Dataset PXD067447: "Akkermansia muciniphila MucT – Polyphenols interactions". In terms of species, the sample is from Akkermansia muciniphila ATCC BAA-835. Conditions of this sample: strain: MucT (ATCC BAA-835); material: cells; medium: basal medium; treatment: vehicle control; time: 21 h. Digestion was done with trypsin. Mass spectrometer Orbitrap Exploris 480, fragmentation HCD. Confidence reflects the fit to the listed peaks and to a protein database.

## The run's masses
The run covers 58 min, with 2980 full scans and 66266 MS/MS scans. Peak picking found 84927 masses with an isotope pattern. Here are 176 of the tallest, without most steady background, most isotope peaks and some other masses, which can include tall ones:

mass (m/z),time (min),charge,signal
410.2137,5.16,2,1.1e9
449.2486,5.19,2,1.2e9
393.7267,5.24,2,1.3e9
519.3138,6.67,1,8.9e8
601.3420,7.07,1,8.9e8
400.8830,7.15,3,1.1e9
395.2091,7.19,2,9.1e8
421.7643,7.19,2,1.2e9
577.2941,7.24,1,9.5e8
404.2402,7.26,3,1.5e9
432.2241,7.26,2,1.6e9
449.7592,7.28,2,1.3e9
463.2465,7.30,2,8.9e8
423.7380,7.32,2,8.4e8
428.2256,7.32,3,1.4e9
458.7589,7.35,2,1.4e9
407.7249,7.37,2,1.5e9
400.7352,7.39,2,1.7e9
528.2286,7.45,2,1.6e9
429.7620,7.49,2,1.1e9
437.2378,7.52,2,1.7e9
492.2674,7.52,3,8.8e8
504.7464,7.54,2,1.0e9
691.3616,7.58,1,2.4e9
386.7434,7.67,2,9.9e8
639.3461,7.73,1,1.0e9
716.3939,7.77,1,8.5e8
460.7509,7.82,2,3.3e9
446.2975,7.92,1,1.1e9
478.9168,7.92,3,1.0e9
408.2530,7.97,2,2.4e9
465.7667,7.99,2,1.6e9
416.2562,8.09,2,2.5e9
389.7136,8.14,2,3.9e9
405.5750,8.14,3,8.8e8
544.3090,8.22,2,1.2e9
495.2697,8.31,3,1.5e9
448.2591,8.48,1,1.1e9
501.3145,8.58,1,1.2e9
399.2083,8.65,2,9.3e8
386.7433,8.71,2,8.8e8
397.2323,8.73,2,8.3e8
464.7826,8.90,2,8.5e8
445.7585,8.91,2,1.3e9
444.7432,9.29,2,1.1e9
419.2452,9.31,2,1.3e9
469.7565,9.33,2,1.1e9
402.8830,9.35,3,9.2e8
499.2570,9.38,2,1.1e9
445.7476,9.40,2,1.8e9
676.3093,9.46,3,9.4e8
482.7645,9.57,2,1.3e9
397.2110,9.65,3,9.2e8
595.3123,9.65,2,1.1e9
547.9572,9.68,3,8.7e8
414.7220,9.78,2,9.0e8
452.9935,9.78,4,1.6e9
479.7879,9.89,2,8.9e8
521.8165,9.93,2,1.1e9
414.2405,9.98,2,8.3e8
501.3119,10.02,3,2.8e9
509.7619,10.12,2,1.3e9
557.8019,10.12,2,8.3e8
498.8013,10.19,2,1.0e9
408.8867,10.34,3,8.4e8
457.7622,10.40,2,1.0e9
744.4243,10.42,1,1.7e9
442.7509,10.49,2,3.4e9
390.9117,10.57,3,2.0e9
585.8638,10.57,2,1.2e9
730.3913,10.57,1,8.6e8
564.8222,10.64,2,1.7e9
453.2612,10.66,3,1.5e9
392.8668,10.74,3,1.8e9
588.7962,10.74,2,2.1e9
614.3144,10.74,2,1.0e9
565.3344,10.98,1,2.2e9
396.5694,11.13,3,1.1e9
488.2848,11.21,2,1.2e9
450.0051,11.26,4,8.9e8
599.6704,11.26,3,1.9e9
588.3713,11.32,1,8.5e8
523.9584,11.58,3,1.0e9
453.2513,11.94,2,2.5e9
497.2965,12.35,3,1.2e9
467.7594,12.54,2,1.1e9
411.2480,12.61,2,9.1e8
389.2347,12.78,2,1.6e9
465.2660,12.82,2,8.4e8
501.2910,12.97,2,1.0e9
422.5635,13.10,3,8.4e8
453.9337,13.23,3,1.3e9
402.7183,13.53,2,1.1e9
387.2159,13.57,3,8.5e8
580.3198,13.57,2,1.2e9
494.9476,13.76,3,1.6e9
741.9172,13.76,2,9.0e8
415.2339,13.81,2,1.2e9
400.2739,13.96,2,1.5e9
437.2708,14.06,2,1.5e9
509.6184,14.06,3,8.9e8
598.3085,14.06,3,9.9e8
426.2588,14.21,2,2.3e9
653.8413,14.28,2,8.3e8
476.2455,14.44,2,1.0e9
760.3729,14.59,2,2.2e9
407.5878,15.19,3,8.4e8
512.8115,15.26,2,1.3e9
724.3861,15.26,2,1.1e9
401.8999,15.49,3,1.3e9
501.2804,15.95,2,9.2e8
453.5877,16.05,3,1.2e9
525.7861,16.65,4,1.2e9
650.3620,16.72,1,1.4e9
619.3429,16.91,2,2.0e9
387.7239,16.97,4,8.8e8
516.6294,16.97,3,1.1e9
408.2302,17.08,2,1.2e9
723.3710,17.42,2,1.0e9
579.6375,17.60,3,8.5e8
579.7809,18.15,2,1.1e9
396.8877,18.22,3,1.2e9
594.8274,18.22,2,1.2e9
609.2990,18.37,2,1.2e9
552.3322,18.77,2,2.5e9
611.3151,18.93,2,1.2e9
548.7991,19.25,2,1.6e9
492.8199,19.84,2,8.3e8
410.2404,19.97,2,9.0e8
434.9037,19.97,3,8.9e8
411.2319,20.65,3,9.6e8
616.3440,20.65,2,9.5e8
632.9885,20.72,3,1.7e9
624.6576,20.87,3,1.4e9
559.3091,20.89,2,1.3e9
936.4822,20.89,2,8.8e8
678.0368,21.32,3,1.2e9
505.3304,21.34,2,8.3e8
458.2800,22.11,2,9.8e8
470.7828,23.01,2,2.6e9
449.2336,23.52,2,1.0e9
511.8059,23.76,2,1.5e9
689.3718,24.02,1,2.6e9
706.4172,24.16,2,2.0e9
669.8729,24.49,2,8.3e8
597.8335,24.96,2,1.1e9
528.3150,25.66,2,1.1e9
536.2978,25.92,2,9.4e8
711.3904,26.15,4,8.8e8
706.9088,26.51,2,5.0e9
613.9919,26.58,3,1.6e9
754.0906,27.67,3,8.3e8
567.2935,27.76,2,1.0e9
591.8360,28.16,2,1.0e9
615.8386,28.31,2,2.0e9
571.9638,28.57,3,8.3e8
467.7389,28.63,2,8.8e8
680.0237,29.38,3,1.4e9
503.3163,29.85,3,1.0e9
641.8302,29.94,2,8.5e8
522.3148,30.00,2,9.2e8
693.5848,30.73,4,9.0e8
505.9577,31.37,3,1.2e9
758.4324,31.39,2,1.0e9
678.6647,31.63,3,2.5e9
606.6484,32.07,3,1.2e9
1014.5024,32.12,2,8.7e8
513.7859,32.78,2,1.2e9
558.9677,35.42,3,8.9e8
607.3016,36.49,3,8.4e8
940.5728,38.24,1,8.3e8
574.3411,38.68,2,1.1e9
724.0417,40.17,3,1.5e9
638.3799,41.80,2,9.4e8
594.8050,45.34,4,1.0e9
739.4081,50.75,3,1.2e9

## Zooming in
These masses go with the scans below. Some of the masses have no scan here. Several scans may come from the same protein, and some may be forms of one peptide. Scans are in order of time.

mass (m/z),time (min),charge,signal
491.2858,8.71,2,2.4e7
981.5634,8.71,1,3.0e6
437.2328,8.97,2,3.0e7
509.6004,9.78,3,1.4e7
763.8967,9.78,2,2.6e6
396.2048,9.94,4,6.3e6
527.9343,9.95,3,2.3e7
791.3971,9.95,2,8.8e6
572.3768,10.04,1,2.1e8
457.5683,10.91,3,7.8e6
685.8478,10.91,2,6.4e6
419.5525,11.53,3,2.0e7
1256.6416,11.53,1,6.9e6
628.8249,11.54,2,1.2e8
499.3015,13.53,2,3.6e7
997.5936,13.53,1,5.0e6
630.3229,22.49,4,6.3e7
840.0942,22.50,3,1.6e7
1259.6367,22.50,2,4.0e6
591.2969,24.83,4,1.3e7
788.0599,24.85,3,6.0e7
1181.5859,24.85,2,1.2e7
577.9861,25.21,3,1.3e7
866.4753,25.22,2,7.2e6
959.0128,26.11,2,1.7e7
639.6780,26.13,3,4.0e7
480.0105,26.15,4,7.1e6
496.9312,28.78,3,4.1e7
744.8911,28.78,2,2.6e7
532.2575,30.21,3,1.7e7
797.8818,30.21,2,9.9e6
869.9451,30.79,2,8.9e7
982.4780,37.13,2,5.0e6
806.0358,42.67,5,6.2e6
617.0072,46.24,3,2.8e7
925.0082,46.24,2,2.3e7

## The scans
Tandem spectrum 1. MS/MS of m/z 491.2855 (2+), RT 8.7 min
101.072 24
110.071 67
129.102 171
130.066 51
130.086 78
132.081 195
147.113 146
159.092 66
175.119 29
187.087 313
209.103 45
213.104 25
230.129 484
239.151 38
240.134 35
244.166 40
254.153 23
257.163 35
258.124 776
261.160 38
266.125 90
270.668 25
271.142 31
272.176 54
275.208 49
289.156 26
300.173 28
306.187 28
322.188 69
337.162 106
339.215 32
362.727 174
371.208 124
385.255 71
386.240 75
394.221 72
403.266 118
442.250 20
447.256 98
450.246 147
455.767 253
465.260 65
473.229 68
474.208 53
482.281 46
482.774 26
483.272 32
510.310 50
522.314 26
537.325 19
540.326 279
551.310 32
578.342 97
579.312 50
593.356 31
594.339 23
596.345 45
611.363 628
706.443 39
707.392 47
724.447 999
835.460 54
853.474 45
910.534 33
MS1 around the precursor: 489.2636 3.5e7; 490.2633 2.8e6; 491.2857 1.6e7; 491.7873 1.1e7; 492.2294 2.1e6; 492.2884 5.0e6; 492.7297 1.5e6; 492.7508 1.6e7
Match: AWLAHQKK
Confidence in the match: 99%
Lower-ranked matches: none close
Protein: Uncharacterized protein (Amuc_0332, B2UMW5)
Assigned peaks: 724.447 (y6), 258.124 (b2), 611.363 (y5), 230.129 (a2), 540.326 (y4), 455.767 (y7++), 362.727 (y6++), 129.102 (y1-H2O), 450.246 (internal LAHQ), 147.113 (y1), 371.208 (b3), 403.266 (y3), 337.162 (internal AHQ), 447.256 (y7-NH3++), 266.125 (internal HQ), 130.086 (y1-NH3), 386.240 (y3-NH3), 394.221 (internal HQK), 385.255 (y3-H2O), 322.188 (internal LAH), 110.071 (Imm-H), 159.092 (Imm-W), 465.260 (internal AHQK), 835.460 (b7), 272.176 (internal WL-CO), 275.208 (y2), 482.281 (precursor-H2O++), 209.103 (internal AH), 257.163 (internal QK), 910.534 (y7), 300.173 (internal WL), 306.187 (y5++), 522.314 (y4-H2O), 482.774 (precursor-NH3++), 270.668 (y4++), 101.072 (Imm-Q), 594.339 (y5-NH3), 442.250 (b4)

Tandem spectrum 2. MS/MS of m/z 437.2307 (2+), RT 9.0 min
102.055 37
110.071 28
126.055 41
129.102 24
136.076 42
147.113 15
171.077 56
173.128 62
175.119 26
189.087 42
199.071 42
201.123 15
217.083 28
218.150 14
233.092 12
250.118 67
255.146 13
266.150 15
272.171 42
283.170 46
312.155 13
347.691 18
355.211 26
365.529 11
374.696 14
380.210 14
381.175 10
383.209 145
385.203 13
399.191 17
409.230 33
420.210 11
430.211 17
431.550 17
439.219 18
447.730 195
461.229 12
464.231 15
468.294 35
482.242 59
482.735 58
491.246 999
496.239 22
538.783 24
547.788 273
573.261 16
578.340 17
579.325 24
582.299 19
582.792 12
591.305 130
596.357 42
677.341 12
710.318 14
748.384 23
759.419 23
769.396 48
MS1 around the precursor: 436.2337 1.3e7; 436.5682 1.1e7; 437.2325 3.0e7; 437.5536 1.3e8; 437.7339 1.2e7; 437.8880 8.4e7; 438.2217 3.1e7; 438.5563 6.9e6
Match: NYQLHAK
Confidence in the match: 90%
Lower-ranked matches: none close
Protein: Uncharacterized protein (Amuc_0332, B2UMW5)
Assigned peaks: 250.118 (a2), 596.357 (y5), 136.076 (Imm-Y), 468.294 (y4), 110.071 (Imm-H), 355.211 (y3), 579.325 (y5-NH3), 129.102 (y1-H2O), 759.419 (y6), 201.123 (y2-NH3), 147.113 (y1), 380.210 (y6++), 218.150 (y2), 710.318 (b6-NH3)

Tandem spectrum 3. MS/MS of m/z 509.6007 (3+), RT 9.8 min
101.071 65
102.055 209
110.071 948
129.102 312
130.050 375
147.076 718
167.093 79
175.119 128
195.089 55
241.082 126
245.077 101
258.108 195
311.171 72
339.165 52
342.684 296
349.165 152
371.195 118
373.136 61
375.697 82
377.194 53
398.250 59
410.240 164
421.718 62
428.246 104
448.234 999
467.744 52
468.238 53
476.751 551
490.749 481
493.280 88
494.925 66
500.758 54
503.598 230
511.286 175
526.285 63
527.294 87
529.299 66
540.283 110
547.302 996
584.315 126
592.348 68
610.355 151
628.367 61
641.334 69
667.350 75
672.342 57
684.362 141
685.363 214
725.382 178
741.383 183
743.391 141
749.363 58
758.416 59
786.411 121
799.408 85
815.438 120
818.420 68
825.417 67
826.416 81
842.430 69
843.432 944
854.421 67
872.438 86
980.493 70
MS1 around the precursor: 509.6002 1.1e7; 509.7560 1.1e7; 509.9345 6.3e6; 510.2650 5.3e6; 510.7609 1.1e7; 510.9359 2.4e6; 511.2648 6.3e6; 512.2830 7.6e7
Match: RLQEGTTGHVVCAR
Confidence in the match: 99%
Lower-ranked matches: none close
Protein: Uncharacterized protein (Amuc_1086, B2UR27)
Assigned peaks: 448.234 (y4), 547.302 (y5), 110.071 (Imm-H), 843.432 (b8), 490.749 (b9++), 342.684 (y6++), 503.598 (precursor-H2O+++), 685.363 (b6), 102.055 (Imm-E), 258.108 (internal QE), 741.383 (y7), 349.165 (y3), 684.362 (y6), 175.119 (y1), 584.315 (b5), 786.411 (b7), 815.438 (a8), 371.195 (y7++), 540.283 (b10++), 527.294 (b4), 167.093 (internal GH-CO), 667.350 (b6-H2O), 980.493 (b9), 842.430 (y8), 825.417 (b8-H2O), 101.071 (Imm-Q), 421.718 (y8++), 398.250 (b3), 758.416 (a7), 195.089 (internal GH), 500.758 (y10++)
Likely co-fragmented peptide: EAKVTVDEQ, 2+, precursor 509.76. Ions: 147.076 (y1), 529.299 (b5), 628.367 (b6), 743.391 (b7), 818.420 (y7), 872.438 (b8)

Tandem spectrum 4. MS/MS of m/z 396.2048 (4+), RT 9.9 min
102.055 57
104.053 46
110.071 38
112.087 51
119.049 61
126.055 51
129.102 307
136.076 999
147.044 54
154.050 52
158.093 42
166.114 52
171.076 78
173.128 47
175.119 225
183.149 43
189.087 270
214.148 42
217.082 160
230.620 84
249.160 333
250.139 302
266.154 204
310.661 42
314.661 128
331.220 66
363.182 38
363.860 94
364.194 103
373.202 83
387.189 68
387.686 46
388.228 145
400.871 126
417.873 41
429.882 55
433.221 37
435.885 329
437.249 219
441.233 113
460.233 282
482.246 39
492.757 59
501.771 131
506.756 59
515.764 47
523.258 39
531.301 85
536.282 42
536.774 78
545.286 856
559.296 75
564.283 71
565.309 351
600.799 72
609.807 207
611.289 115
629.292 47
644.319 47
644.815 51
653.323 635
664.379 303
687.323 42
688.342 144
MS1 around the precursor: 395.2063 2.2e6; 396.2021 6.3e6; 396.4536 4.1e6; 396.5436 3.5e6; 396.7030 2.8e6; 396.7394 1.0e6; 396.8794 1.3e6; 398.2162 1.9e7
Match: YISESEKVDAERR
Confidence in the match: 99%
Lower-ranked matches: none close
Protein: Uncharacterized protein (Amuc_0332, B2UMW5)
Assigned peaks: 136.076 (Imm-Y), 545.286 (y9++), 653.323 (y11++), 249.160 (a2), 435.885 (y11+++), 189.087 (internal SE-CO), 175.119 (y1), 437.249 (y7++), 609.807 (y10++), 266.154 (y4++), 217.082 (internal SE), 501.771 (y8++), 314.661 (y5-H2O++), 364.194 (y6-H2O++), 363.860 (y9+++), 531.301 (y4), 373.202 (y6++), 536.774 (y9-NH3++), 600.799 (y10-H2O++), 331.220 (y2), 102.055 (Imm-E), 166.114 (y2++), 112.087 (Imm-R-NH3), 644.815 (y11-NH3++), 644.319 (y11-H2O++), 158.093 (y1-NH3), 536.282 (y9-H2O++)

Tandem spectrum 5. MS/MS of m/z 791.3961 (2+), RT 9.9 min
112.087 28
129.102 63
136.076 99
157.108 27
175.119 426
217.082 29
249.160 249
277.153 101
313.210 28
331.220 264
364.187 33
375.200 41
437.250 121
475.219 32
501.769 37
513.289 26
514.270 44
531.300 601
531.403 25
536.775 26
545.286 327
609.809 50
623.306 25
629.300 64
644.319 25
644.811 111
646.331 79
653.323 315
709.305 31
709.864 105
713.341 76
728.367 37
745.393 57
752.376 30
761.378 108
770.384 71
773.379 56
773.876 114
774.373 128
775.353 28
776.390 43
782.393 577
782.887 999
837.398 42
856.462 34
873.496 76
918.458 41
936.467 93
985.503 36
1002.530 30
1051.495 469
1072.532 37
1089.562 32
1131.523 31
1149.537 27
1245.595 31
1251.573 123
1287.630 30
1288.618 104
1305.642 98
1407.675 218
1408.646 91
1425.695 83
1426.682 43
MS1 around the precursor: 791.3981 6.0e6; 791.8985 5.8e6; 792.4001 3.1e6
The same neutral mass as scan 4, at another charge and at about the same time. The peaks in common include that scan's y1, y2, y4, y7++, y8++, y9++, y10++ and y11++.
Match: YISESEKVDAERR
Confidence in the match: 99%
Lower-ranked matches: none close
Protein: Uncharacterized protein (Amuc_0332, B2UMW5)
Assigned peaks: 782.887 (precursor-NH3++), 531.300 (y4), 782.393 (precursor-H2O++), 1051.495 (b9), 175.119 (y1), 545.286 (y9++), 653.323 (y11++), 331.220 (y2), 249.160 (a2), 1407.675 (b12), 1251.573 (b11), 437.250 (y7++), 644.811 (y11-NH3++), 709.864 (y12++), 1288.618 (y11-NH3), 277.153 (b2), 136.076 (Imm-Y), 1305.642 (y11), 936.467 (b8), 646.331 (y5), 873.496 (y7), 629.300 (y5-NH3), 745.393 (y6), 609.809 (y10++), 514.270 (y4-NH3), 837.398 (b7), 918.458 (b8-H2O), 501.769 (y8++), 728.367 (y6-NH3), 1072.532 (y9-NH3), 985.503 (y8-NH3), 856.462 (y7-NH3), 364.187 (b3), 1089.562 (y9), 475.219 (b4-H2O), 709.305 (b6), 1287.630 (y11-H2O), 1002.530 (y8), 217.082 (internal SE), 313.210 (y2-H2O), 112.087 (Imm-R-NH3), 157.108 (y1-H2O), 536.775 (y9-NH3++), 513.289 (y4-H2O), 644.319 (y11-H2O++)

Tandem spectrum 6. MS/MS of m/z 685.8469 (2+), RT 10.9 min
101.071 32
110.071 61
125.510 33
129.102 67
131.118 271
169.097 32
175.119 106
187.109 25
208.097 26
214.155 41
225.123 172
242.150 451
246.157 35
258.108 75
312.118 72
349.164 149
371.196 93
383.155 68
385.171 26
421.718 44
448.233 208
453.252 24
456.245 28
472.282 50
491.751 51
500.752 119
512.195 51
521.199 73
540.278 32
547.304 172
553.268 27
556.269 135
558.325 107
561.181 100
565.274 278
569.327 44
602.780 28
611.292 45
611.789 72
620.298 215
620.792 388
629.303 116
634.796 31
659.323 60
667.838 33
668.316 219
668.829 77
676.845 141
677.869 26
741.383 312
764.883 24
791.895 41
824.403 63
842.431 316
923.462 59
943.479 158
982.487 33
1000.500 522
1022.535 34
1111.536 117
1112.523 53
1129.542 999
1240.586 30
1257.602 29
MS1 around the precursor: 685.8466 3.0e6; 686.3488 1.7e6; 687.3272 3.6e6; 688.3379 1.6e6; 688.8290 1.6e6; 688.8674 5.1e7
Relative to scan 3, the neutral mass is about 156.10 Da lighter. Recurring here: that scan's y1, y3, y4, y5, y7, y8, y8++ and y10++. Moved by the same mass: that scan's b3 to 242.150 (b2 here), b4 to 371.196 (b3 here).
Match: LQEGTTGHVVCAR
Confidence in the match: 99%
Lower-ranked matches: none close
Protein: Uncharacterized protein (Amuc_1086, B2UR27)
Assigned peaks: 1129.542 (y11), 1000.500 (y10), 242.150 (b2), 620.792 (y12-NH3++), 842.431 (y8), 741.383 (y7), 565.274 (y11++), 620.298 (y12-H2O++), 448.233 (y4), 547.304 (y5), 225.123 (b2-NH3), 943.479 (y9), 349.164 (y3), 676.845 (precursor-H2O++), 556.269 (y11-H2O++), 500.752 (y10++), 1111.536 (y11-H2O), 629.303 (y12++), 175.119 (y1), 371.196 (b3), 258.108 (internal QE), 110.071 (Imm-H), 923.462 (b9), 1112.523 (y11-NH3), 491.751 (y10-H2O++), 421.718 (y8++), 214.155 (a2), 246.157 (y2), 1022.535 (b10), 982.487 (y10-H2O), 101.071 (Imm-Q), 1240.586 (y12-NH3), 1257.602 (y12)

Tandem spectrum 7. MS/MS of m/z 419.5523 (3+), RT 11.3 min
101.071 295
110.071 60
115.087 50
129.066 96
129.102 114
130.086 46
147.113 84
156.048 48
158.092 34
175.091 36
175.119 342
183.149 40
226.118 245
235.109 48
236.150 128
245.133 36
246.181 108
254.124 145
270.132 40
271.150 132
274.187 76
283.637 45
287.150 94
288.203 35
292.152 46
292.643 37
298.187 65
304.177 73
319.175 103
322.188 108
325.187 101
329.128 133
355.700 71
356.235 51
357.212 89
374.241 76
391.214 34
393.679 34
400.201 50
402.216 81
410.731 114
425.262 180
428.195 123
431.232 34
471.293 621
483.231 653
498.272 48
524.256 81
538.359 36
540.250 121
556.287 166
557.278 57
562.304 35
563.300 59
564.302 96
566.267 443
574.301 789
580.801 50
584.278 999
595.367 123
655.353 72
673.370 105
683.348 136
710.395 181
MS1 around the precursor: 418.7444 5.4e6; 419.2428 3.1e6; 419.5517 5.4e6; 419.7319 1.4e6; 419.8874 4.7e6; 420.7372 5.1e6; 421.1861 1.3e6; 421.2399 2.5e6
Match: NRPDTVCPQVK
Confidence in the match: 99%
Lower-ranked matches: none close
Protein: Branched-chain-amino-acid aminotransferase (ilvE, B2UQ25)
Assigned peaks: 584.278 (b5), 574.301 (y5), 483.231 (b4), 471.293 (y4), 566.267 (b5-H2O), 101.071 (Imm-Q), 226.118 (internal PQ), 556.287 (a5), 254.124 (b2-NH3), 683.348 (b6), 329.128 (internal CPQ), 271.150 (b2), 236.150 (y4++), 428.195 (internal VCPQ), 129.102 (y1-H2O), 246.181 (y2), 673.370 (y6), 325.187 (internal PQV), 357.212 (y3-NH3), 147.113 (y1), 374.241 (y3), 655.353 (a6), 557.278 (y5-NH3), 130.086 (y1-NH3), 283.637 (b5-H2O++), 292.643 (b5++), 393.679 (b7++)

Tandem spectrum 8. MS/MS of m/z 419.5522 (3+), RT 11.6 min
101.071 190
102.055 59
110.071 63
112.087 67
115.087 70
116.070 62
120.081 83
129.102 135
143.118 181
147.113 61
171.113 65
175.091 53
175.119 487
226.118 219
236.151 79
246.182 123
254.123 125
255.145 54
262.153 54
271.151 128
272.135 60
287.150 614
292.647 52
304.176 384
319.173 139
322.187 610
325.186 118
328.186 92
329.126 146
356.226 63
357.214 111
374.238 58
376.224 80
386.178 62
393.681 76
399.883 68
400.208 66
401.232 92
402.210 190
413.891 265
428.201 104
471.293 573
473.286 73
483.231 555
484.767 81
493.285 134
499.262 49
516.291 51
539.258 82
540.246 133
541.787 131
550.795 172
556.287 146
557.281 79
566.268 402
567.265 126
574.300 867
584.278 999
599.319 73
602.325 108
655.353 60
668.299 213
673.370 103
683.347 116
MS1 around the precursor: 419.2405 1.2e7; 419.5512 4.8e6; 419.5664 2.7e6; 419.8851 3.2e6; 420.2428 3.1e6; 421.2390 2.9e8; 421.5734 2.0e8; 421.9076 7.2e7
The same precursor as scan 7 and at about the same time. Shared peaks include that scan's b7++, y1, y2, y3, y4, y4++, y5 and y6.
Match: NRPDTVCPQVK
Confidence in the match: 99%
Lower-ranked matches: none close
Protein: Branched-chain-amino-acid aminotransferase (ilvE, B2UQ25)
Assigned peaks: 584.278 (b5), 574.300 (y5), 471.293 (y4), 483.231 (b4), 566.268 (b5-H2O), 226.118 (internal PQ), 101.071 (Imm-Q), 556.287 (a5), 329.126 (internal CPQ), 129.102 (y1-H2O), 271.151 (b2), 254.123 (b2-NH3), 246.182 (y2), 325.186 (internal PQV), 683.347 (b6), 357.214 (y3-NH3), 673.370 (y6), 557.281 (y5-NH3), 236.151 (y4++), 393.681 (b7++), 112.087 (Imm-R-NH3), 147.113 (y1), 655.353 (a6), 374.238 (y3)

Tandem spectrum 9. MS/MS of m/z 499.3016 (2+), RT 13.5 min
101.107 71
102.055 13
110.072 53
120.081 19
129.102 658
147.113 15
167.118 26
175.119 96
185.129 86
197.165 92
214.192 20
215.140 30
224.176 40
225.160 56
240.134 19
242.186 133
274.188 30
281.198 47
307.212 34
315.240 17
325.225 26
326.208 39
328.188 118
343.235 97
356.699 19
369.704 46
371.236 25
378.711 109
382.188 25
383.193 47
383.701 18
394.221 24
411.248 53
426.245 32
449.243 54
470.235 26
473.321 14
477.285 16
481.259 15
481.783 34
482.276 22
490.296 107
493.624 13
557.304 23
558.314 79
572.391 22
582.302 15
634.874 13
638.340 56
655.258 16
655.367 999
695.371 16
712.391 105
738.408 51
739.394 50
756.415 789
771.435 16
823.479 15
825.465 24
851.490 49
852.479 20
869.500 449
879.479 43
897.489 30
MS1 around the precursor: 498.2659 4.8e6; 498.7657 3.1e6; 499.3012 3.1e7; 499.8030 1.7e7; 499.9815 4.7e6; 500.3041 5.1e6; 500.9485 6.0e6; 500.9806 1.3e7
Match: KLTPFHVR
Confidence in the match: 99%
Lower-ranked matches: none close
Protein: Uncharacterized protein (Amuc_0332, B2UMW5)
Assigned peaks: 655.367 (y5), 756.415 (y6), 869.500 (y7), 242.186 (b2), 328.188 (y5++), 378.711 (y6++), 490.296 (precursor-H2O++), 343.235 (b3), 175.119 (y1), 558.314 (y4), 101.107 (a1), 225.160 (b2-NH3), 638.340 (y5-NH3), 411.248 (y3), 110.072 (Imm-H), 738.408 (y6-H2O), 739.394 (y6-NH3), 851.490 (y7-H2O), 369.704 (y6-H2O++), 224.176 (b2-H2O), 326.208 (b3-NH3), 426.245 (y7-H2O++), 215.140 (internal LT), 274.188 (y2), 325.225 (b3-H2O), 382.188 (internal PFH), 394.221 (y3-NH3), 214.192 (a2), 852.479 (y7-NH3), 120.081 (Imm-F), 315.240 (a3), 481.259 (internal PFHV), 823.479 (b7)

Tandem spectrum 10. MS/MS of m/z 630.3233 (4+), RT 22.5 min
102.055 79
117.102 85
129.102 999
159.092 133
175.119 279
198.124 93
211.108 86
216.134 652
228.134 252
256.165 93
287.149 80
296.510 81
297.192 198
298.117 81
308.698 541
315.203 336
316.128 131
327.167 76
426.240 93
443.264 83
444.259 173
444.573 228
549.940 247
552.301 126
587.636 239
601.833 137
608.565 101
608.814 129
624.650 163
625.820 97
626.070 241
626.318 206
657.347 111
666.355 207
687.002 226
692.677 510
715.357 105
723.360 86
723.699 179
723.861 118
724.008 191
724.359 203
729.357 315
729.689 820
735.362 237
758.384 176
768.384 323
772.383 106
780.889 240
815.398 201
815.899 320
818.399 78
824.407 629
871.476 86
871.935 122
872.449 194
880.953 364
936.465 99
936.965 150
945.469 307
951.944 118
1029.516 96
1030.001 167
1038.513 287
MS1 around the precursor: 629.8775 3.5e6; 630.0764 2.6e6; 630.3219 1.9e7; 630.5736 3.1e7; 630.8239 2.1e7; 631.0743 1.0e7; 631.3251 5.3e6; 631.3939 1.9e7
Match: SKVQWEISNDEVTDRDTALRR
Confidence in the match: 99%
Lower-ranked matches: none close
Protein: Uncharacterized protein (Amuc_1086, B2UR27)
Assigned peaks: 216.134 (b2), 824.407 (y14++), 308.698 (y5++), 692.677 (y17+++), 880.953 (y15++), 315.203 (b3), 768.384 (y19+++), 815.899 (y14-NH3++), 945.469 (y16++), 1038.513 (y17++), 175.119 (y1), 228.134 (internal VQ), 549.940 (y14+++), 626.070 (precursor-NH3++++), 780.889 (y13++), 587.636 (y15+++), 735.362 (y18+++), 444.573 (y11+++), 666.355 (y11++), 626.318 (precursor-NH3++++ isotope), 815.398 (y14-H2O++), 297.192 (b3-H2O), 758.384 (b6), 444.259 (y7++), 1030.001 (y17-NH3++), 936.965 (y16-NH3++), 601.833 (y10++), 159.092 (Imm-W), 316.128 (internal WE), 608.814 (y20++++ isotope), 552.301 (y9++), 871.935 (y15-H2O++), 951.944 (b16++), 657.347 (y11-H2O++), 772.383 (y13-NH3++), 715.357 (y12-NH3++), 608.565 (y20++++), 936.465 (y16-H2O++), 625.820 (precursor-H2O++++), 198.124 (b2-H2O), 871.476 (b7), 443.264 (b4), 298.117 (internal WE-H2O), 296.510 (y7+++), 102.055 (Imm-E)

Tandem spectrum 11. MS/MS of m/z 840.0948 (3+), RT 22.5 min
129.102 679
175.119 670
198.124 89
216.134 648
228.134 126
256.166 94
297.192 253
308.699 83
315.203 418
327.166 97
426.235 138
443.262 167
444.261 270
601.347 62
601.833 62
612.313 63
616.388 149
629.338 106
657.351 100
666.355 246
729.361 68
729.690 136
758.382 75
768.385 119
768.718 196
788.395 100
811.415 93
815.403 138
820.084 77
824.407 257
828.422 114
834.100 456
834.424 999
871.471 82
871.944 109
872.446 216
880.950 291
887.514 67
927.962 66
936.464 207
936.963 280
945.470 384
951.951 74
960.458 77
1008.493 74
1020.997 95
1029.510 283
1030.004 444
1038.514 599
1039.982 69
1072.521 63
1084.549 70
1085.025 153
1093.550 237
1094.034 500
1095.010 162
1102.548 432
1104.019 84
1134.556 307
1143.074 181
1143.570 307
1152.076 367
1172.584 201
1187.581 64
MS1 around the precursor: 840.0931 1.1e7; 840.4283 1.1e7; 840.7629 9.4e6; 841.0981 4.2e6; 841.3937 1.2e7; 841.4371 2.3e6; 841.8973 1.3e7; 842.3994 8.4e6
The same neutral mass as scan 10, at another charge and at about the same time. Recurring here: scan 10's y7++, y10++, y11++, y14++, y15++, y16++, y17++ and y19+++.
Match: SKVQWEISNDEVTDRDTALRR
Confidence in the match: 99%
Lower-ranked matches: none close
Protein: Uncharacterized protein (Amuc_1086, B2UR27)
Assigned peaks: 834.424 (precursor-NH3+++), 175.119 (y1), 216.134 (b2), 1038.514 (y17++), 1094.034 (y18-NH3++), 834.100 (precursor-H2O+++), 1030.004 (y17-NH3++), 1102.548 (y18++), 315.203 (b3), 945.470 (y16++), 1152.076 (y19++), 1143.570 (y19-NH3++), 880.950 (y15++), 1029.510 (y17-H2O++), 936.963 (y16-NH3++), 444.261 (y7++), 824.407 (y14++), 297.192 (b3-H2O), 666.355 (y11++), 1093.550 (y18-H2O++), 872.446 (y15-NH3++), 936.464 (y16-H2O++), 1172.584 (b20++), 768.718 (y19+++ isotope), 1143.074 (y19-H2O++), 443.262 (b4), 616.388 (y5), 426.235 (b4-NH3), 815.403 (y14-H2O++), 228.134 (internal VQ), 768.385 (y19+++), 871.944 (y15-H2O++), 629.338 (b5), 657.351 (y11-H2O++), 198.124 (b2-H2O), 308.699 (y5++), 871.471 (b7), 758.382 (b6), 951.951 (b16++), 887.514 (y7), 1187.581 (b10), 612.313 (b5-NH3), 601.347 (a5), 601.833 (y10++)

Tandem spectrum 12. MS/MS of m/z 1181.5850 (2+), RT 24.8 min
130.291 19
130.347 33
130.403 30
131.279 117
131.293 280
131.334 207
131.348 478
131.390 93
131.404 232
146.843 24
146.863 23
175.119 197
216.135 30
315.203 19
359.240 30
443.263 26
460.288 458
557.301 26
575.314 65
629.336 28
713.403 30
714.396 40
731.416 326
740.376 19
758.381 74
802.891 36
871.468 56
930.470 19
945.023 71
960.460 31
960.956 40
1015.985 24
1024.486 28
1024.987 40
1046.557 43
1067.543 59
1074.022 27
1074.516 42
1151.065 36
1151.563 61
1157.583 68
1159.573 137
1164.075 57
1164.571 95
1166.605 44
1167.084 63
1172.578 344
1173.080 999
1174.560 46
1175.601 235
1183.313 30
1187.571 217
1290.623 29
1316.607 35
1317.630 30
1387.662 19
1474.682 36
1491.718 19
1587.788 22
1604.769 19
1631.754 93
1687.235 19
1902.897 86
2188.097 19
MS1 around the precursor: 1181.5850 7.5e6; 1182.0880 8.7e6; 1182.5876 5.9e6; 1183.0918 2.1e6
Relative to scan 11, this peptide measures about 156.11 Da lighter. Shared peaks include scan 11's b2, b3, b4, b5, b6, b7, b10 and y1. Shifted by that mass, divided by the ion's charge: scan 11's y5 to 460.288 (y4 here), y7 to 731.416 (y6 here), y15++ to 802.891 (y14++ here), y17++ to 960.460 (y16++ here), y18++ to 1024.486 (y17++ here).
Match: SKVQWEISNDEVTDRDTALR
Confidence in the match: 99%
Lower-ranked matches: none close
Protein: Uncharacterized protein (Amuc_1086, B2UR27)
Assigned peaks: 1173.080 (precursor-NH3++), 460.288 (y4), 1172.578 (precursor-H2O++), 731.416 (y6), 1175.601 (y10), 1187.571 (b10), 175.119 (y1), 1159.573 (a10), 1631.754 (b14), 1902.897 (b16), 758.381 (b6), 1157.583 (y10-H2O), 575.314 (y5), 871.468 (b7), 1046.557 (y9), 1074.516 (y18++ isotope), 1024.987 (y17++ isotope), 714.396 (y6-NH3), 960.956 (y16++ isotope), 802.891 (y14++), 1474.682 (y13-NH3), 1316.607 (b11), 960.460 (y16++), 359.240 (y3), 216.135 (b2), 713.403 (y6-H2O), 1290.623 (y11), 1024.486 (y17++), 629.336 (b5), 1074.022 (y18++), 557.301 (y5-H2O), 443.263 (b4), 1015.985 (y17-NH3++), 315.203 (b3), 1604.769 (y14), 740.376 (b6-H2O), 930.470 (y8-NH3), 1491.718 (y13)

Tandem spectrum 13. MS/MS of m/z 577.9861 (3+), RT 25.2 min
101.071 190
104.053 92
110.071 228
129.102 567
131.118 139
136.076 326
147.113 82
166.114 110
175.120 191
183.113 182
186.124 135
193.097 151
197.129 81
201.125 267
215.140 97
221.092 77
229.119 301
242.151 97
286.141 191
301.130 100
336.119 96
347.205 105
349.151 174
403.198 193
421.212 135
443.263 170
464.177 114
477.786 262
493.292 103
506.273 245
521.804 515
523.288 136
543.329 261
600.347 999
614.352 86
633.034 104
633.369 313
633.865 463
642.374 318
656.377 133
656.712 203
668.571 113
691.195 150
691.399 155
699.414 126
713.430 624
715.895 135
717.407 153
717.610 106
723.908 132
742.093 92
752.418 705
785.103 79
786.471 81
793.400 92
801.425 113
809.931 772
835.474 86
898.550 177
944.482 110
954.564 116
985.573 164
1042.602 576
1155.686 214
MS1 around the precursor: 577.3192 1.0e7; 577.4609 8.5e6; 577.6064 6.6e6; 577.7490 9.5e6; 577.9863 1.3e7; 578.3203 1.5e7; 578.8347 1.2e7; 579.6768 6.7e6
Match: LDGYQLGSGKIGPVTAR
Confidence in the match: 99%
Lower-ranked matches: none close
Protein: Branched-chain-amino-acid aminotransferase (ilvE, B2UQ25)
Assigned peaks: 600.347 (y6), 809.931 (y16++), 752.418 (y15++), 713.430 (y7), 1042.602 (y11), 521.804 (y11++), 633.865 (y13-NH3++), 136.076 (Imm-Y), 642.374 (y13++), 633.369 (y13-H2O++), 229.119 (b2), 201.125 (a2), 543.329 (y5), 1155.686 (y12), 286.141 (b3), 175.120 (y1), 101.071 (Imm-Q), 898.550 (y9), 349.151 (internal GYQ), 985.573 (y10), 193.097 (internal GY-CO), 186.124 (internal GK), 723.908 (y14++), 464.177 (internal DGYQ), 801.425 (y16-NH3++), 347.205 (y3), 493.292 (y10++), 242.151 (internal QL), 336.119 (internal DGY), 197.129 (internal PV), 221.092 (internal GY)

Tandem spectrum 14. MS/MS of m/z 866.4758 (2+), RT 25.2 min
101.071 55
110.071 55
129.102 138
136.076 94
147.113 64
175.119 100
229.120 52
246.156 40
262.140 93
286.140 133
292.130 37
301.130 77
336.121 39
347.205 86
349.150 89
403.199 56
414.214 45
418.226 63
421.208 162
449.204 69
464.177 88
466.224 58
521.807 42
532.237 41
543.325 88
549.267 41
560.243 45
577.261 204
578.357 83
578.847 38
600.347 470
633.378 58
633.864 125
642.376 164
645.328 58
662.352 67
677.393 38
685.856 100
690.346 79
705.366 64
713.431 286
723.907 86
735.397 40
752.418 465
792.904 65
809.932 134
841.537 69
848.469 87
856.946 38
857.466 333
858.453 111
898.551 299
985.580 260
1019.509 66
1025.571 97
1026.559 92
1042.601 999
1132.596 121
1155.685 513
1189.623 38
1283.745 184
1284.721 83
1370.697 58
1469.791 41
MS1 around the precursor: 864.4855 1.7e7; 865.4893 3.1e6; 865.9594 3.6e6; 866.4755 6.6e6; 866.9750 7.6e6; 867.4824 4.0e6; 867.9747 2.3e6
Same neutral mass as scan 13, in a different charge state and at about the same time. The peaks in common include that scan's y10, y11, y11++, y12, y13++, y14++, y15++ and y16++.
Match: LDGYQLGSGKIGPVTAR
Confidence in the match: 99%
Lower-ranked matches: none close
Protein: Branched-chain-amino-acid aminotransferase (ilvE, B2UQ25)
Assigned peaks: 1042.601 (y11), 1155.685 (y12), 600.347 (y6), 752.418 (y15++), 857.466 (precursor-H2O++), 898.551 (y9), 713.431 (y7), 985.580 (y10), 577.261 (b5), 1283.745 (y13), 642.376 (y13++), 421.208 (a4), 809.932 (y16++), 286.140 (b3), 633.864 (y13-NH3++), 1132.596 (b11), 175.119 (y1), 1025.571 (y11-NH3), 136.076 (Imm-Y), 349.150 (internal GYQ), 543.325 (y5), 464.177 (internal DGYQ), 723.907 (y14++), 347.205 (y3), 690.346 (b6), 449.204 (b4), 662.352 (a6), 1019.509 (b10), 101.071 (Imm-Q), 229.120 (b2), 521.807 (y11++), 549.267 (a5), 246.156 (y2), 336.121 (internal DGY), 1189.623 (b12), 292.130 (internal YQ)

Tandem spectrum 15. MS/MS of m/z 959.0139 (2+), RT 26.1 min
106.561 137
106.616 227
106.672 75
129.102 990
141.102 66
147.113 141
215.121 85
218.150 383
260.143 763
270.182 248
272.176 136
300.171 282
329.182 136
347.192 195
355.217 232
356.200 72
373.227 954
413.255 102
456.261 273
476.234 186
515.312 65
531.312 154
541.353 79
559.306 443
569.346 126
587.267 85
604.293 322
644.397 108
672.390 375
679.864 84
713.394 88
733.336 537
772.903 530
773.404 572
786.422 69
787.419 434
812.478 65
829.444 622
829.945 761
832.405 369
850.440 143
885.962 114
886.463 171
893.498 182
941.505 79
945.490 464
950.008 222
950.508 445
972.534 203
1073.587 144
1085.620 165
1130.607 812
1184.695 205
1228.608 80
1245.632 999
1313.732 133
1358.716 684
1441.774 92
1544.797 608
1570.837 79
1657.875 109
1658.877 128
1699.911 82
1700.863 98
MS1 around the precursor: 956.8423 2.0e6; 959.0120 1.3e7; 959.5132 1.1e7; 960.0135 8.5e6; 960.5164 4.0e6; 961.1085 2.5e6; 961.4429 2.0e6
Match: MKIWLDGKLVEQEEAK
Confidence in the match: 99%
Lower-ranked matches: none close
Protein: Branched-chain-amino-acid aminotransferase (ilvE, B2UQ25)
Assigned peaks: 1245.632 (y11), 129.102 (y1-H2O), 373.227 (b3), 1130.607 (y10), 260.143 (b2), 829.945 (y14++ isotope), 1358.716 (y12), 829.444 (y14++), 1544.797 (y13), 773.404 (y13++ isotope), 733.336 (y6), 772.903 (y13++), 945.490 (y8), 950.508 (precursor-H2O++ isotope), 559.306 (b4), 787.419 (b6), 218.150 (y2), 672.390 (b5), 832.405 (y7), 604.293 (y5), 300.171 (internal IW), 355.217 (b3-H2O), 950.008 (precursor-H2O++), 1184.695 (b10), 972.534 (b8), 347.192 (y3), 476.234 (y4), 893.498 (y15++), 886.463 (b15++ isotope), 1085.620 (b9), 531.312 (a4), 1073.587 (y9), 850.440 (b14++), 147.113 (y1), 272.176 (internal IW-CO), 329.182 (y3-H2O), 1313.732 (b11), 1658.877 (y14 isotope), 885.962 (b15++), 1657.875 (y14), 644.397 (a5), 413.255 (internal IWL), 587.267 (y5-NH3), 679.864 (y12++), 1228.608 (y11-NH3), 541.353 (internal KIWL), 1570.837 (b13), 356.200 (b3-NH3)

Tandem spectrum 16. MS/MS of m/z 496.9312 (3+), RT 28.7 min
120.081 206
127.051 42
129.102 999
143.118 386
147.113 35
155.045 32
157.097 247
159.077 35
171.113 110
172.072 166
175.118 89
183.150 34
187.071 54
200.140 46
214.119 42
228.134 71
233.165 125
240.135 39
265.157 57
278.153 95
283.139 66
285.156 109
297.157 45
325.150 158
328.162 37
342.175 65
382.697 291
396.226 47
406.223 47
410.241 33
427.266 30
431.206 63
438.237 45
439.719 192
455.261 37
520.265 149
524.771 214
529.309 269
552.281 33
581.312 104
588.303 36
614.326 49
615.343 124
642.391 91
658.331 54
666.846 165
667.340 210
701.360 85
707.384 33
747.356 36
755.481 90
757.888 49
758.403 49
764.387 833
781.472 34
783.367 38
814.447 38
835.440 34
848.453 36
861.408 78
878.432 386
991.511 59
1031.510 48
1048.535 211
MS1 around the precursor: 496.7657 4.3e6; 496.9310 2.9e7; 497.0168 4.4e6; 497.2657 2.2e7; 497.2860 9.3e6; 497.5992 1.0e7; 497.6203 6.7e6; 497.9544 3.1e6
Match: GVGNLGLNPFNCKR
Confidence in the match: 99%
Lower-ranked matches: none close
Protein: Branched-chain-amino-acid aminotransferase (ilvE, B2UQ25)
Assigned peaks: 129.102 (a2), 764.387 (y6), 143.118 (internal LG-CO), 878.432 (y7), 382.697 (y6++), 157.097 (b2), 524.771 (y9++), 1048.535 (y9), 667.340 (y5), 120.081 (Imm-F), 439.719 (y7++), 172.072 (internal GN), 666.846 (y12++), 520.265 (y4), 171.113 (internal LG), 285.156 (internal GNL), 581.312 (y10++), 175.118 (y1), 861.408 (y7-NH3), 228.134 (internal NL), 342.175 (internal GNLG), 431.206 (y7-NH3++), 991.511 (y8), 658.331 (y12-NH3++), 1031.510 (y9-NH3), 406.223 (y3), 200.140 (internal NL-CO), 214.119 (b3), 328.162 (b4), 747.356 (y6-NH3), 707.384 (b8-H2O)
Likely co-fragmented peptide: FLDSSGKLLPGISR, 3+, precursor 497.29. Ions: 529.309 (y5), 642.391 (y6), 755.481 (y7), 848.453 (b8)

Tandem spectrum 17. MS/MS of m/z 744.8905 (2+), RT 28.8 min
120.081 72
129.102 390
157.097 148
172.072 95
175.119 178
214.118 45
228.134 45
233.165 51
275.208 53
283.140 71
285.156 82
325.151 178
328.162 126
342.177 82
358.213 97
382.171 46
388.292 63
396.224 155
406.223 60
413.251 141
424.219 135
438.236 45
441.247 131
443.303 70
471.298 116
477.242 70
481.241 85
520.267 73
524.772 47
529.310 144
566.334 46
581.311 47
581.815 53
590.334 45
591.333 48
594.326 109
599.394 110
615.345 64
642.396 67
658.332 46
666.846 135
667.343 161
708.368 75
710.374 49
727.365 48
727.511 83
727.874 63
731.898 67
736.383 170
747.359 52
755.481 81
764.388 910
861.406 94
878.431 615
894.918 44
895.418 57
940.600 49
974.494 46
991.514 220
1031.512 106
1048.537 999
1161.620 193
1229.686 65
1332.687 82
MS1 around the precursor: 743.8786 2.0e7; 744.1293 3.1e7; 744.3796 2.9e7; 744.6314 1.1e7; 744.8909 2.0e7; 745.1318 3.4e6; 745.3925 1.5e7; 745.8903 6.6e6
Same neutral mass as scan 16, in a different charge state and at about the same time. Shared peaks include that scan's y4, y6, y7, y8, y9, y9++, y10++ and y12++.
Match: GVGNLGLNPFNCKR
Confidence in the match: 99%
Lower-ranked matches: none close
Protein: Branched-chain-amino-acid aminotransferase (ilvE, B2UQ25)
Assigned peaks: 1048.537 (y9), 764.388 (y6), 878.431 (y7), 129.102 (a2), 991.514 (y8), 1161.620 (y10), 175.119 (y1), 736.383 (precursor-NH3++), 667.343 (y12++ isotope), 157.097 (b2), 413.251 (a5), 424.219 (b5-NH3), 666.846 (y12++), 441.247 (b5), 328.162 (b4), 594.326 (b7-NH3), 1031.512 (y9-NH3), 172.072 (internal GN), 861.406 (y7-NH3), 481.241 (b6-NH3), 342.177 (internal GNLG), 285.156 (internal GNL), 1332.687 (y12), 708.368 (b8-NH3), 520.267 (y4), 120.081 (Imm-F), 406.223 (y3), 581.815 (y10++ isotope), 747.359 (y6-NH3), 524.772 (y9++), 581.311 (y10++), 974.494 (y8-NH3), 658.332 (y12-NH3++), 214.118 (b3), 228.134 (internal NL)

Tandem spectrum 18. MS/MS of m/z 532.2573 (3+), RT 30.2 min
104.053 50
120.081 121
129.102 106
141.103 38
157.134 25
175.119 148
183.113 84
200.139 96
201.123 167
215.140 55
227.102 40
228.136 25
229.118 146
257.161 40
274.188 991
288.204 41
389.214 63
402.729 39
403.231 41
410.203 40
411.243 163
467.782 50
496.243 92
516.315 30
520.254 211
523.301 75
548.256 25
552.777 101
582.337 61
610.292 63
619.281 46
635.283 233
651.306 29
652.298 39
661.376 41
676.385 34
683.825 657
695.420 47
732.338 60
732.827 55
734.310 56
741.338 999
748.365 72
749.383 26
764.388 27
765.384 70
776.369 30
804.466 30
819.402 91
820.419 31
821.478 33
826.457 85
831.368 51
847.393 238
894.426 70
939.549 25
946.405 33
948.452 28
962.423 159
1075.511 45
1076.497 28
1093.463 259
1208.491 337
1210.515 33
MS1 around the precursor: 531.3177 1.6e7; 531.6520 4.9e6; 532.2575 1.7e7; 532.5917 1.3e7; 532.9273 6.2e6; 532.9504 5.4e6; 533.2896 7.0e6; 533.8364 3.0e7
Match: IDFDREALDMDVR
Confidence in the match: 99%
Lower-ranked matches: none close
Protein: Uncharacterized protein (Amuc_0332, B2UMW5)
Assigned peaks: 741.338 (y12++), 274.188 (y2), 683.825 (y11++), 847.393 (b7), 635.283 (y5), 520.254 (y4), 201.123 (a2), 175.119 (y1), 229.118 (b2), 120.081 (Imm-F), 552.777 (y9++), 819.402 (y7), 748.365 (y6), 610.292 (y10++), 389.214 (y3), 732.338 (y12-H2O++), 732.827 (y12-NH3++), 104.053 (Imm-M), 1075.511 (b9), 410.203 (y7++), 257.161 (y2-NH3), 948.452 (y8)

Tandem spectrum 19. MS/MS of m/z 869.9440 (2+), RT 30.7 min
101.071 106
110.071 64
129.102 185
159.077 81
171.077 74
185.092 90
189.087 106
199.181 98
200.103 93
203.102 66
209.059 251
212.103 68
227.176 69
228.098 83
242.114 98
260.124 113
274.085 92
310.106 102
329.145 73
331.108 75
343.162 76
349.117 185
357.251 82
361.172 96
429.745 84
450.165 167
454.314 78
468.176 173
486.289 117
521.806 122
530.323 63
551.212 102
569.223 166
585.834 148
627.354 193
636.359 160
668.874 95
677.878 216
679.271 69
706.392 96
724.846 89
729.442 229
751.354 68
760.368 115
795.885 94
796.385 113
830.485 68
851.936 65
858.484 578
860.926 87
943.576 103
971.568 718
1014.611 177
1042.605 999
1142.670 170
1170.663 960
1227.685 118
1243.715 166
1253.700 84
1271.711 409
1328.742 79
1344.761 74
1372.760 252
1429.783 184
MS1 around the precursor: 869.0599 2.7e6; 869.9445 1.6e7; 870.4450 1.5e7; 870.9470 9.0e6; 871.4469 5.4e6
Match: ILARFQELAQTTGTSC
Confidence in the match: 99%
Lower-ranked matches: none close
Protein: Branched-chain-amino-acid aminotransferase (ilvE, B2UQ25)
Assigned peaks: 1042.605 (b9), 1170.663 (b10), 971.568 (b8), 858.484 (b7), 1271.711 (b11), 1372.760 (b12), 209.059 (y2), 729.442 (b6), 677.878 (b12-H2O++), 627.354 (b11-H2O++), 349.117 (y4-H2O), 1429.783 (b13), 1014.611 (a9), 468.176 (y5), 1142.670 (a10), 450.165 (y5-H2O), 1243.715 (a11), 569.223 (y6), 636.359 (b11++), 585.834 (b10++), 521.806 (b9++), 486.289 (b8++), 260.124 (internal TTG), 101.071 (Imm-Q), 189.087 (internal TS), 943.576 (a8), 310.106 (y3), 551.212 (y6-H2O), 199.181 (a2), 242.114 (internal TTG-H2O), 706.392 (b13-H2O++), 361.172 (internal TTGT), 200.103 (internal AQ), 185.092 (internal TT-H2O), 1253.700 (b11-H2O), 159.077 (internal TG), 454.314 (b4), 1344.761 (a12), 171.077 (internal TS-H2O), 679.271 (y7-H2O), 227.176 (b2), 830.485 (a7), 203.102 (internal TT)

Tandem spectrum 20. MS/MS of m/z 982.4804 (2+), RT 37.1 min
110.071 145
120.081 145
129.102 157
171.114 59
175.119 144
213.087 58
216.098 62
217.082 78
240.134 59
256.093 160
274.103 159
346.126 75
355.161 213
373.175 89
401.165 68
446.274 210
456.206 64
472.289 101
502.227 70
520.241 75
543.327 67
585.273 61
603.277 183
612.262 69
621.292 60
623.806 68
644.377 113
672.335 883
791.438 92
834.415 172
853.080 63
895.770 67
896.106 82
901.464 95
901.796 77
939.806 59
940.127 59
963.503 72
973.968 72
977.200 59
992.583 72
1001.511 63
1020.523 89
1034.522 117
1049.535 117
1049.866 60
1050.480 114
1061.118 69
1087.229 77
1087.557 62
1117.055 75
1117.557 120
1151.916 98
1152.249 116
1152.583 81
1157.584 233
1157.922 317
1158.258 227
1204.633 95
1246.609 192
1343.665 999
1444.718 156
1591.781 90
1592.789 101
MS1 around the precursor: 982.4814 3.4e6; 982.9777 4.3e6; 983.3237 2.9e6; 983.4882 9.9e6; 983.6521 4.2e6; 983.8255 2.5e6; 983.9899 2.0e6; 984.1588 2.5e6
Match: DGTVFTPPVTDGCLDGITR
Confidence in the match: 99%
Lower-ranked matches: none close
Protein: Branched-chain-amino-acid aminotransferase (ilvE, B2UQ25)
Assigned peaks: 1343.665 (y13), 672.335 (y13++), 355.161 (b4-H2O), 446.274 (y4), 1246.609 (y12), 603.277 (b6-H2O), 834.415 (y8), 256.093 (b3-H2O), 274.103 (b3), 1444.718 (y14), 120.081 (Imm-F), 175.119 (y1), 1050.480 (y10), 1592.789 (y15 isotope), 1591.781 (y15), 373.175 (b4), 217.082 (internal TD), 520.241 (b5), 973.968 (precursor-NH3++), 502.227 (b5-H2O), 623.806 (y12++), 621.292 (b6), 171.114 (internal GI)

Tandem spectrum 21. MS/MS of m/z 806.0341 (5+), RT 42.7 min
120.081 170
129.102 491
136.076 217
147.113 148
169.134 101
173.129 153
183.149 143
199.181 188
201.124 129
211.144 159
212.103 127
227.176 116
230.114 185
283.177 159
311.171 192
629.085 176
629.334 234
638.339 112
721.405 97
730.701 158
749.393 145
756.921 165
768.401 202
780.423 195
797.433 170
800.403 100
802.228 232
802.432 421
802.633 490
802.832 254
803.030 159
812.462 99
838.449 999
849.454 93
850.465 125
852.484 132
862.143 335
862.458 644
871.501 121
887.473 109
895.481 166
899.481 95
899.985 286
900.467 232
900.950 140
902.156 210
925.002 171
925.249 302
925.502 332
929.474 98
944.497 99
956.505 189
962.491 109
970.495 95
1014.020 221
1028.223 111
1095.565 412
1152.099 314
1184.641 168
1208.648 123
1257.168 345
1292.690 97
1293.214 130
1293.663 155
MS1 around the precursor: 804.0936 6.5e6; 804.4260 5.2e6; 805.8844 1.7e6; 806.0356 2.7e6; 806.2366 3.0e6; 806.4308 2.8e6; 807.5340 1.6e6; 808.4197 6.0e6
Match: not identified

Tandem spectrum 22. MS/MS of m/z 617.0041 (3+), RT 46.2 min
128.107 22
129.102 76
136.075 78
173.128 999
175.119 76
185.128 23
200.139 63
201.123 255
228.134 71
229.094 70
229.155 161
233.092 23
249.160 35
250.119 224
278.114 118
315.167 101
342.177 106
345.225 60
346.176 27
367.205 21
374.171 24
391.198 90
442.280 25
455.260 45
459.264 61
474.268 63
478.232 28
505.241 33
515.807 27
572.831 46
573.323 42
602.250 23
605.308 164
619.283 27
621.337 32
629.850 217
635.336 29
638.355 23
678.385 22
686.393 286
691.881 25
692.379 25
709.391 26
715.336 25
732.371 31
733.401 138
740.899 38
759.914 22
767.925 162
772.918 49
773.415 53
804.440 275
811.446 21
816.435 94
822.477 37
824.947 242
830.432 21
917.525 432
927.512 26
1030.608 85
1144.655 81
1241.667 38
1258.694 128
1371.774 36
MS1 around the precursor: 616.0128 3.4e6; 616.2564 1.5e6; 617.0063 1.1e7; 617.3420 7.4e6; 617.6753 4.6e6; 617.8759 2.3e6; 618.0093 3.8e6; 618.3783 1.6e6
Match: SLNYLNNILAKMEAVR
Confidence in the match: 99%
Lower-ranked matches: none close
Protein: Branched-chain-amino-acid aminotransferase (ilvE, B2UQ25)
Assigned peaks: 173.128 (a2), 917.525 (y8), 686.393 (y12++), 804.440 (y7), 201.123 (b2), 824.947 (y14++), 250.119 (internal NY-CO), 629.850 (y11++), 605.308 (y5), 767.925 (y13++), 733.401 (y6), 1258.694 (y11), 278.114 (internal NY), 342.177 (internal LNN), 315.167 (b3), 816.435 (y14-NH3++), 391.198 (internal LNY), 1030.608 (y9), 1144.655 (y10), 136.075 (Imm-Y), 175.119 (y1), 228.134 (internal LN), 229.094 (internal NN), 474.268 (y4), 200.139 (internal AK), 459.264 (y8++), 345.225 (y3), 572.831 (y10++), 455.260 (internal LNNI), 1241.667 (y11-NH3), 1371.774 (y12), 505.241 (internal NYLN), 621.337 (y11-NH3++), 478.232 (b4), 515.807 (y9++), 185.128 (internal LA), 367.205 (y6++)

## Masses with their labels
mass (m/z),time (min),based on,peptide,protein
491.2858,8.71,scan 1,AWLAHQKK,Uncharacterized protein (B2UMW5)
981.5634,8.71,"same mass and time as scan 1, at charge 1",AWLAHQKK,Uncharacterized protein (B2UMW5)
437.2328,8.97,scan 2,NYQLHAK,Uncharacterized protein (B2UMW5)
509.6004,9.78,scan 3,RLQEGTTGHVVCAR,Uncharacterized protein (B2UR27)
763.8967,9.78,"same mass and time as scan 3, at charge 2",RLQEGTTGHVVCAR,Uncharacterized protein (B2UR27)
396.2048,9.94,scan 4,YISESEKVDAERR,Uncharacterized protein (B2UMW5)
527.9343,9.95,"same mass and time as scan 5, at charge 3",YISESEKVDAERR,Uncharacterized protein (B2UMW5)
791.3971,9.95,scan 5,YISESEKVDAERR,Uncharacterized protein (B2UMW5)
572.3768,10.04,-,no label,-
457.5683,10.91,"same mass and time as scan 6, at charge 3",LQEGTTGHVVCAR,Uncharacterized protein (B2UR27)
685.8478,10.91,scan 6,LQEGTTGHVVCAR,Uncharacterized protein (B2UR27)
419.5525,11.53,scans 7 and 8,NRPDTVCPQVK,ilvE
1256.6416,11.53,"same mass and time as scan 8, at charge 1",NRPDTVCPQVK,ilvE
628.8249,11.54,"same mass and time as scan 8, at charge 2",NRPDTVCPQVK,ilvE
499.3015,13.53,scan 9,KLTPFHVR,Uncharacterized protein (B2UMW5)
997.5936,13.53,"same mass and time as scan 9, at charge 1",KLTPFHVR,Uncharacterized protein (B2UMW5)
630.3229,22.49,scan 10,SKVQWEISNDEVTDRDTALRR,Uncharacterized protein (B2UR27)
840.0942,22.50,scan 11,SKVQWEISNDEVTDRDTALRR,Uncharacterized protein (B2UR27)
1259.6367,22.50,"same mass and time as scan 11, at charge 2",SKVQWEISNDEVTDRDTALRR,Uncharacterized protein (B2UR27)
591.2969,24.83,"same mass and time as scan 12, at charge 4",SKVQWEISNDEVTDRDTALR,Uncharacterized protein (B2UR27)
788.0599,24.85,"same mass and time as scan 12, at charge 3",SKVQWEISNDEVTDRDTALR,Uncharacterized protein (B2UR27)
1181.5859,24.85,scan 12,SKVQWEISNDEVTDRDTALR,Uncharacterized protein (B2UR27)
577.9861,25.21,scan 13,LDGYQLGSGKIGPVTAR,ilvE
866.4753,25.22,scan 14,LDGYQLGSGKIGPVTAR,ilvE
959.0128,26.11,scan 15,MKIWLDGKLVEQEEAK,ilvE
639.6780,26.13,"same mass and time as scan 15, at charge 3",MKIWLDGKLVEQEEAK,ilvE
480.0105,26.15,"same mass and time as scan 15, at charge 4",MKIWLDGKLVEQEEAK,ilvE
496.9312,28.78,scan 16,GVGNLGLNPFNCKR,ilvE
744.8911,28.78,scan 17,GVGNLGLNPFNCKR,ilvE
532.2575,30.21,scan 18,IDFDREALDMDVR,Uncharacterized protein (B2UMW5)
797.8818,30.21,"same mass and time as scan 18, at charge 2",IDFDREALDMDVR,Uncharacterized protein (B2UMW5)
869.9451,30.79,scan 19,ILARFQELAQTTGTSC,ilvE
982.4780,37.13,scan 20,DGTVFTPPVTDGCLDGITR,ilvE
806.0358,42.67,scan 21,no label,-
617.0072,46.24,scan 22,SLNYLNNILAKMEAVR,ilvE
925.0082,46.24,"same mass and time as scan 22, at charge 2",SLNYLNNILAKMEAVR,ilvE

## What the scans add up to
- Scans 1, 2, 4, 5, 9 and 18: 5 peptides of Uncharacterized protein (Amuc_0332, B2UMW5). These scans cover residues 9-16, 60-74 and 89-114 of its 149 residues.
- Scans 3, 6, 10, 11 and 12: 4 peptides of Uncharacterized protein (Amuc_1086, B2UR27). These scans cover residues 2-35 of its 135 residues.
- Scans 7, 8, 13, 14, 15, 16, 17, 19, 20 and 22: 7 peptides of Branched-chain-amino-acid aminotransferase (ilvE, B2UQ25). These scans cover residues 1-16, 94-107, 139-165, 193-211 and 256-288 of its 288 residues.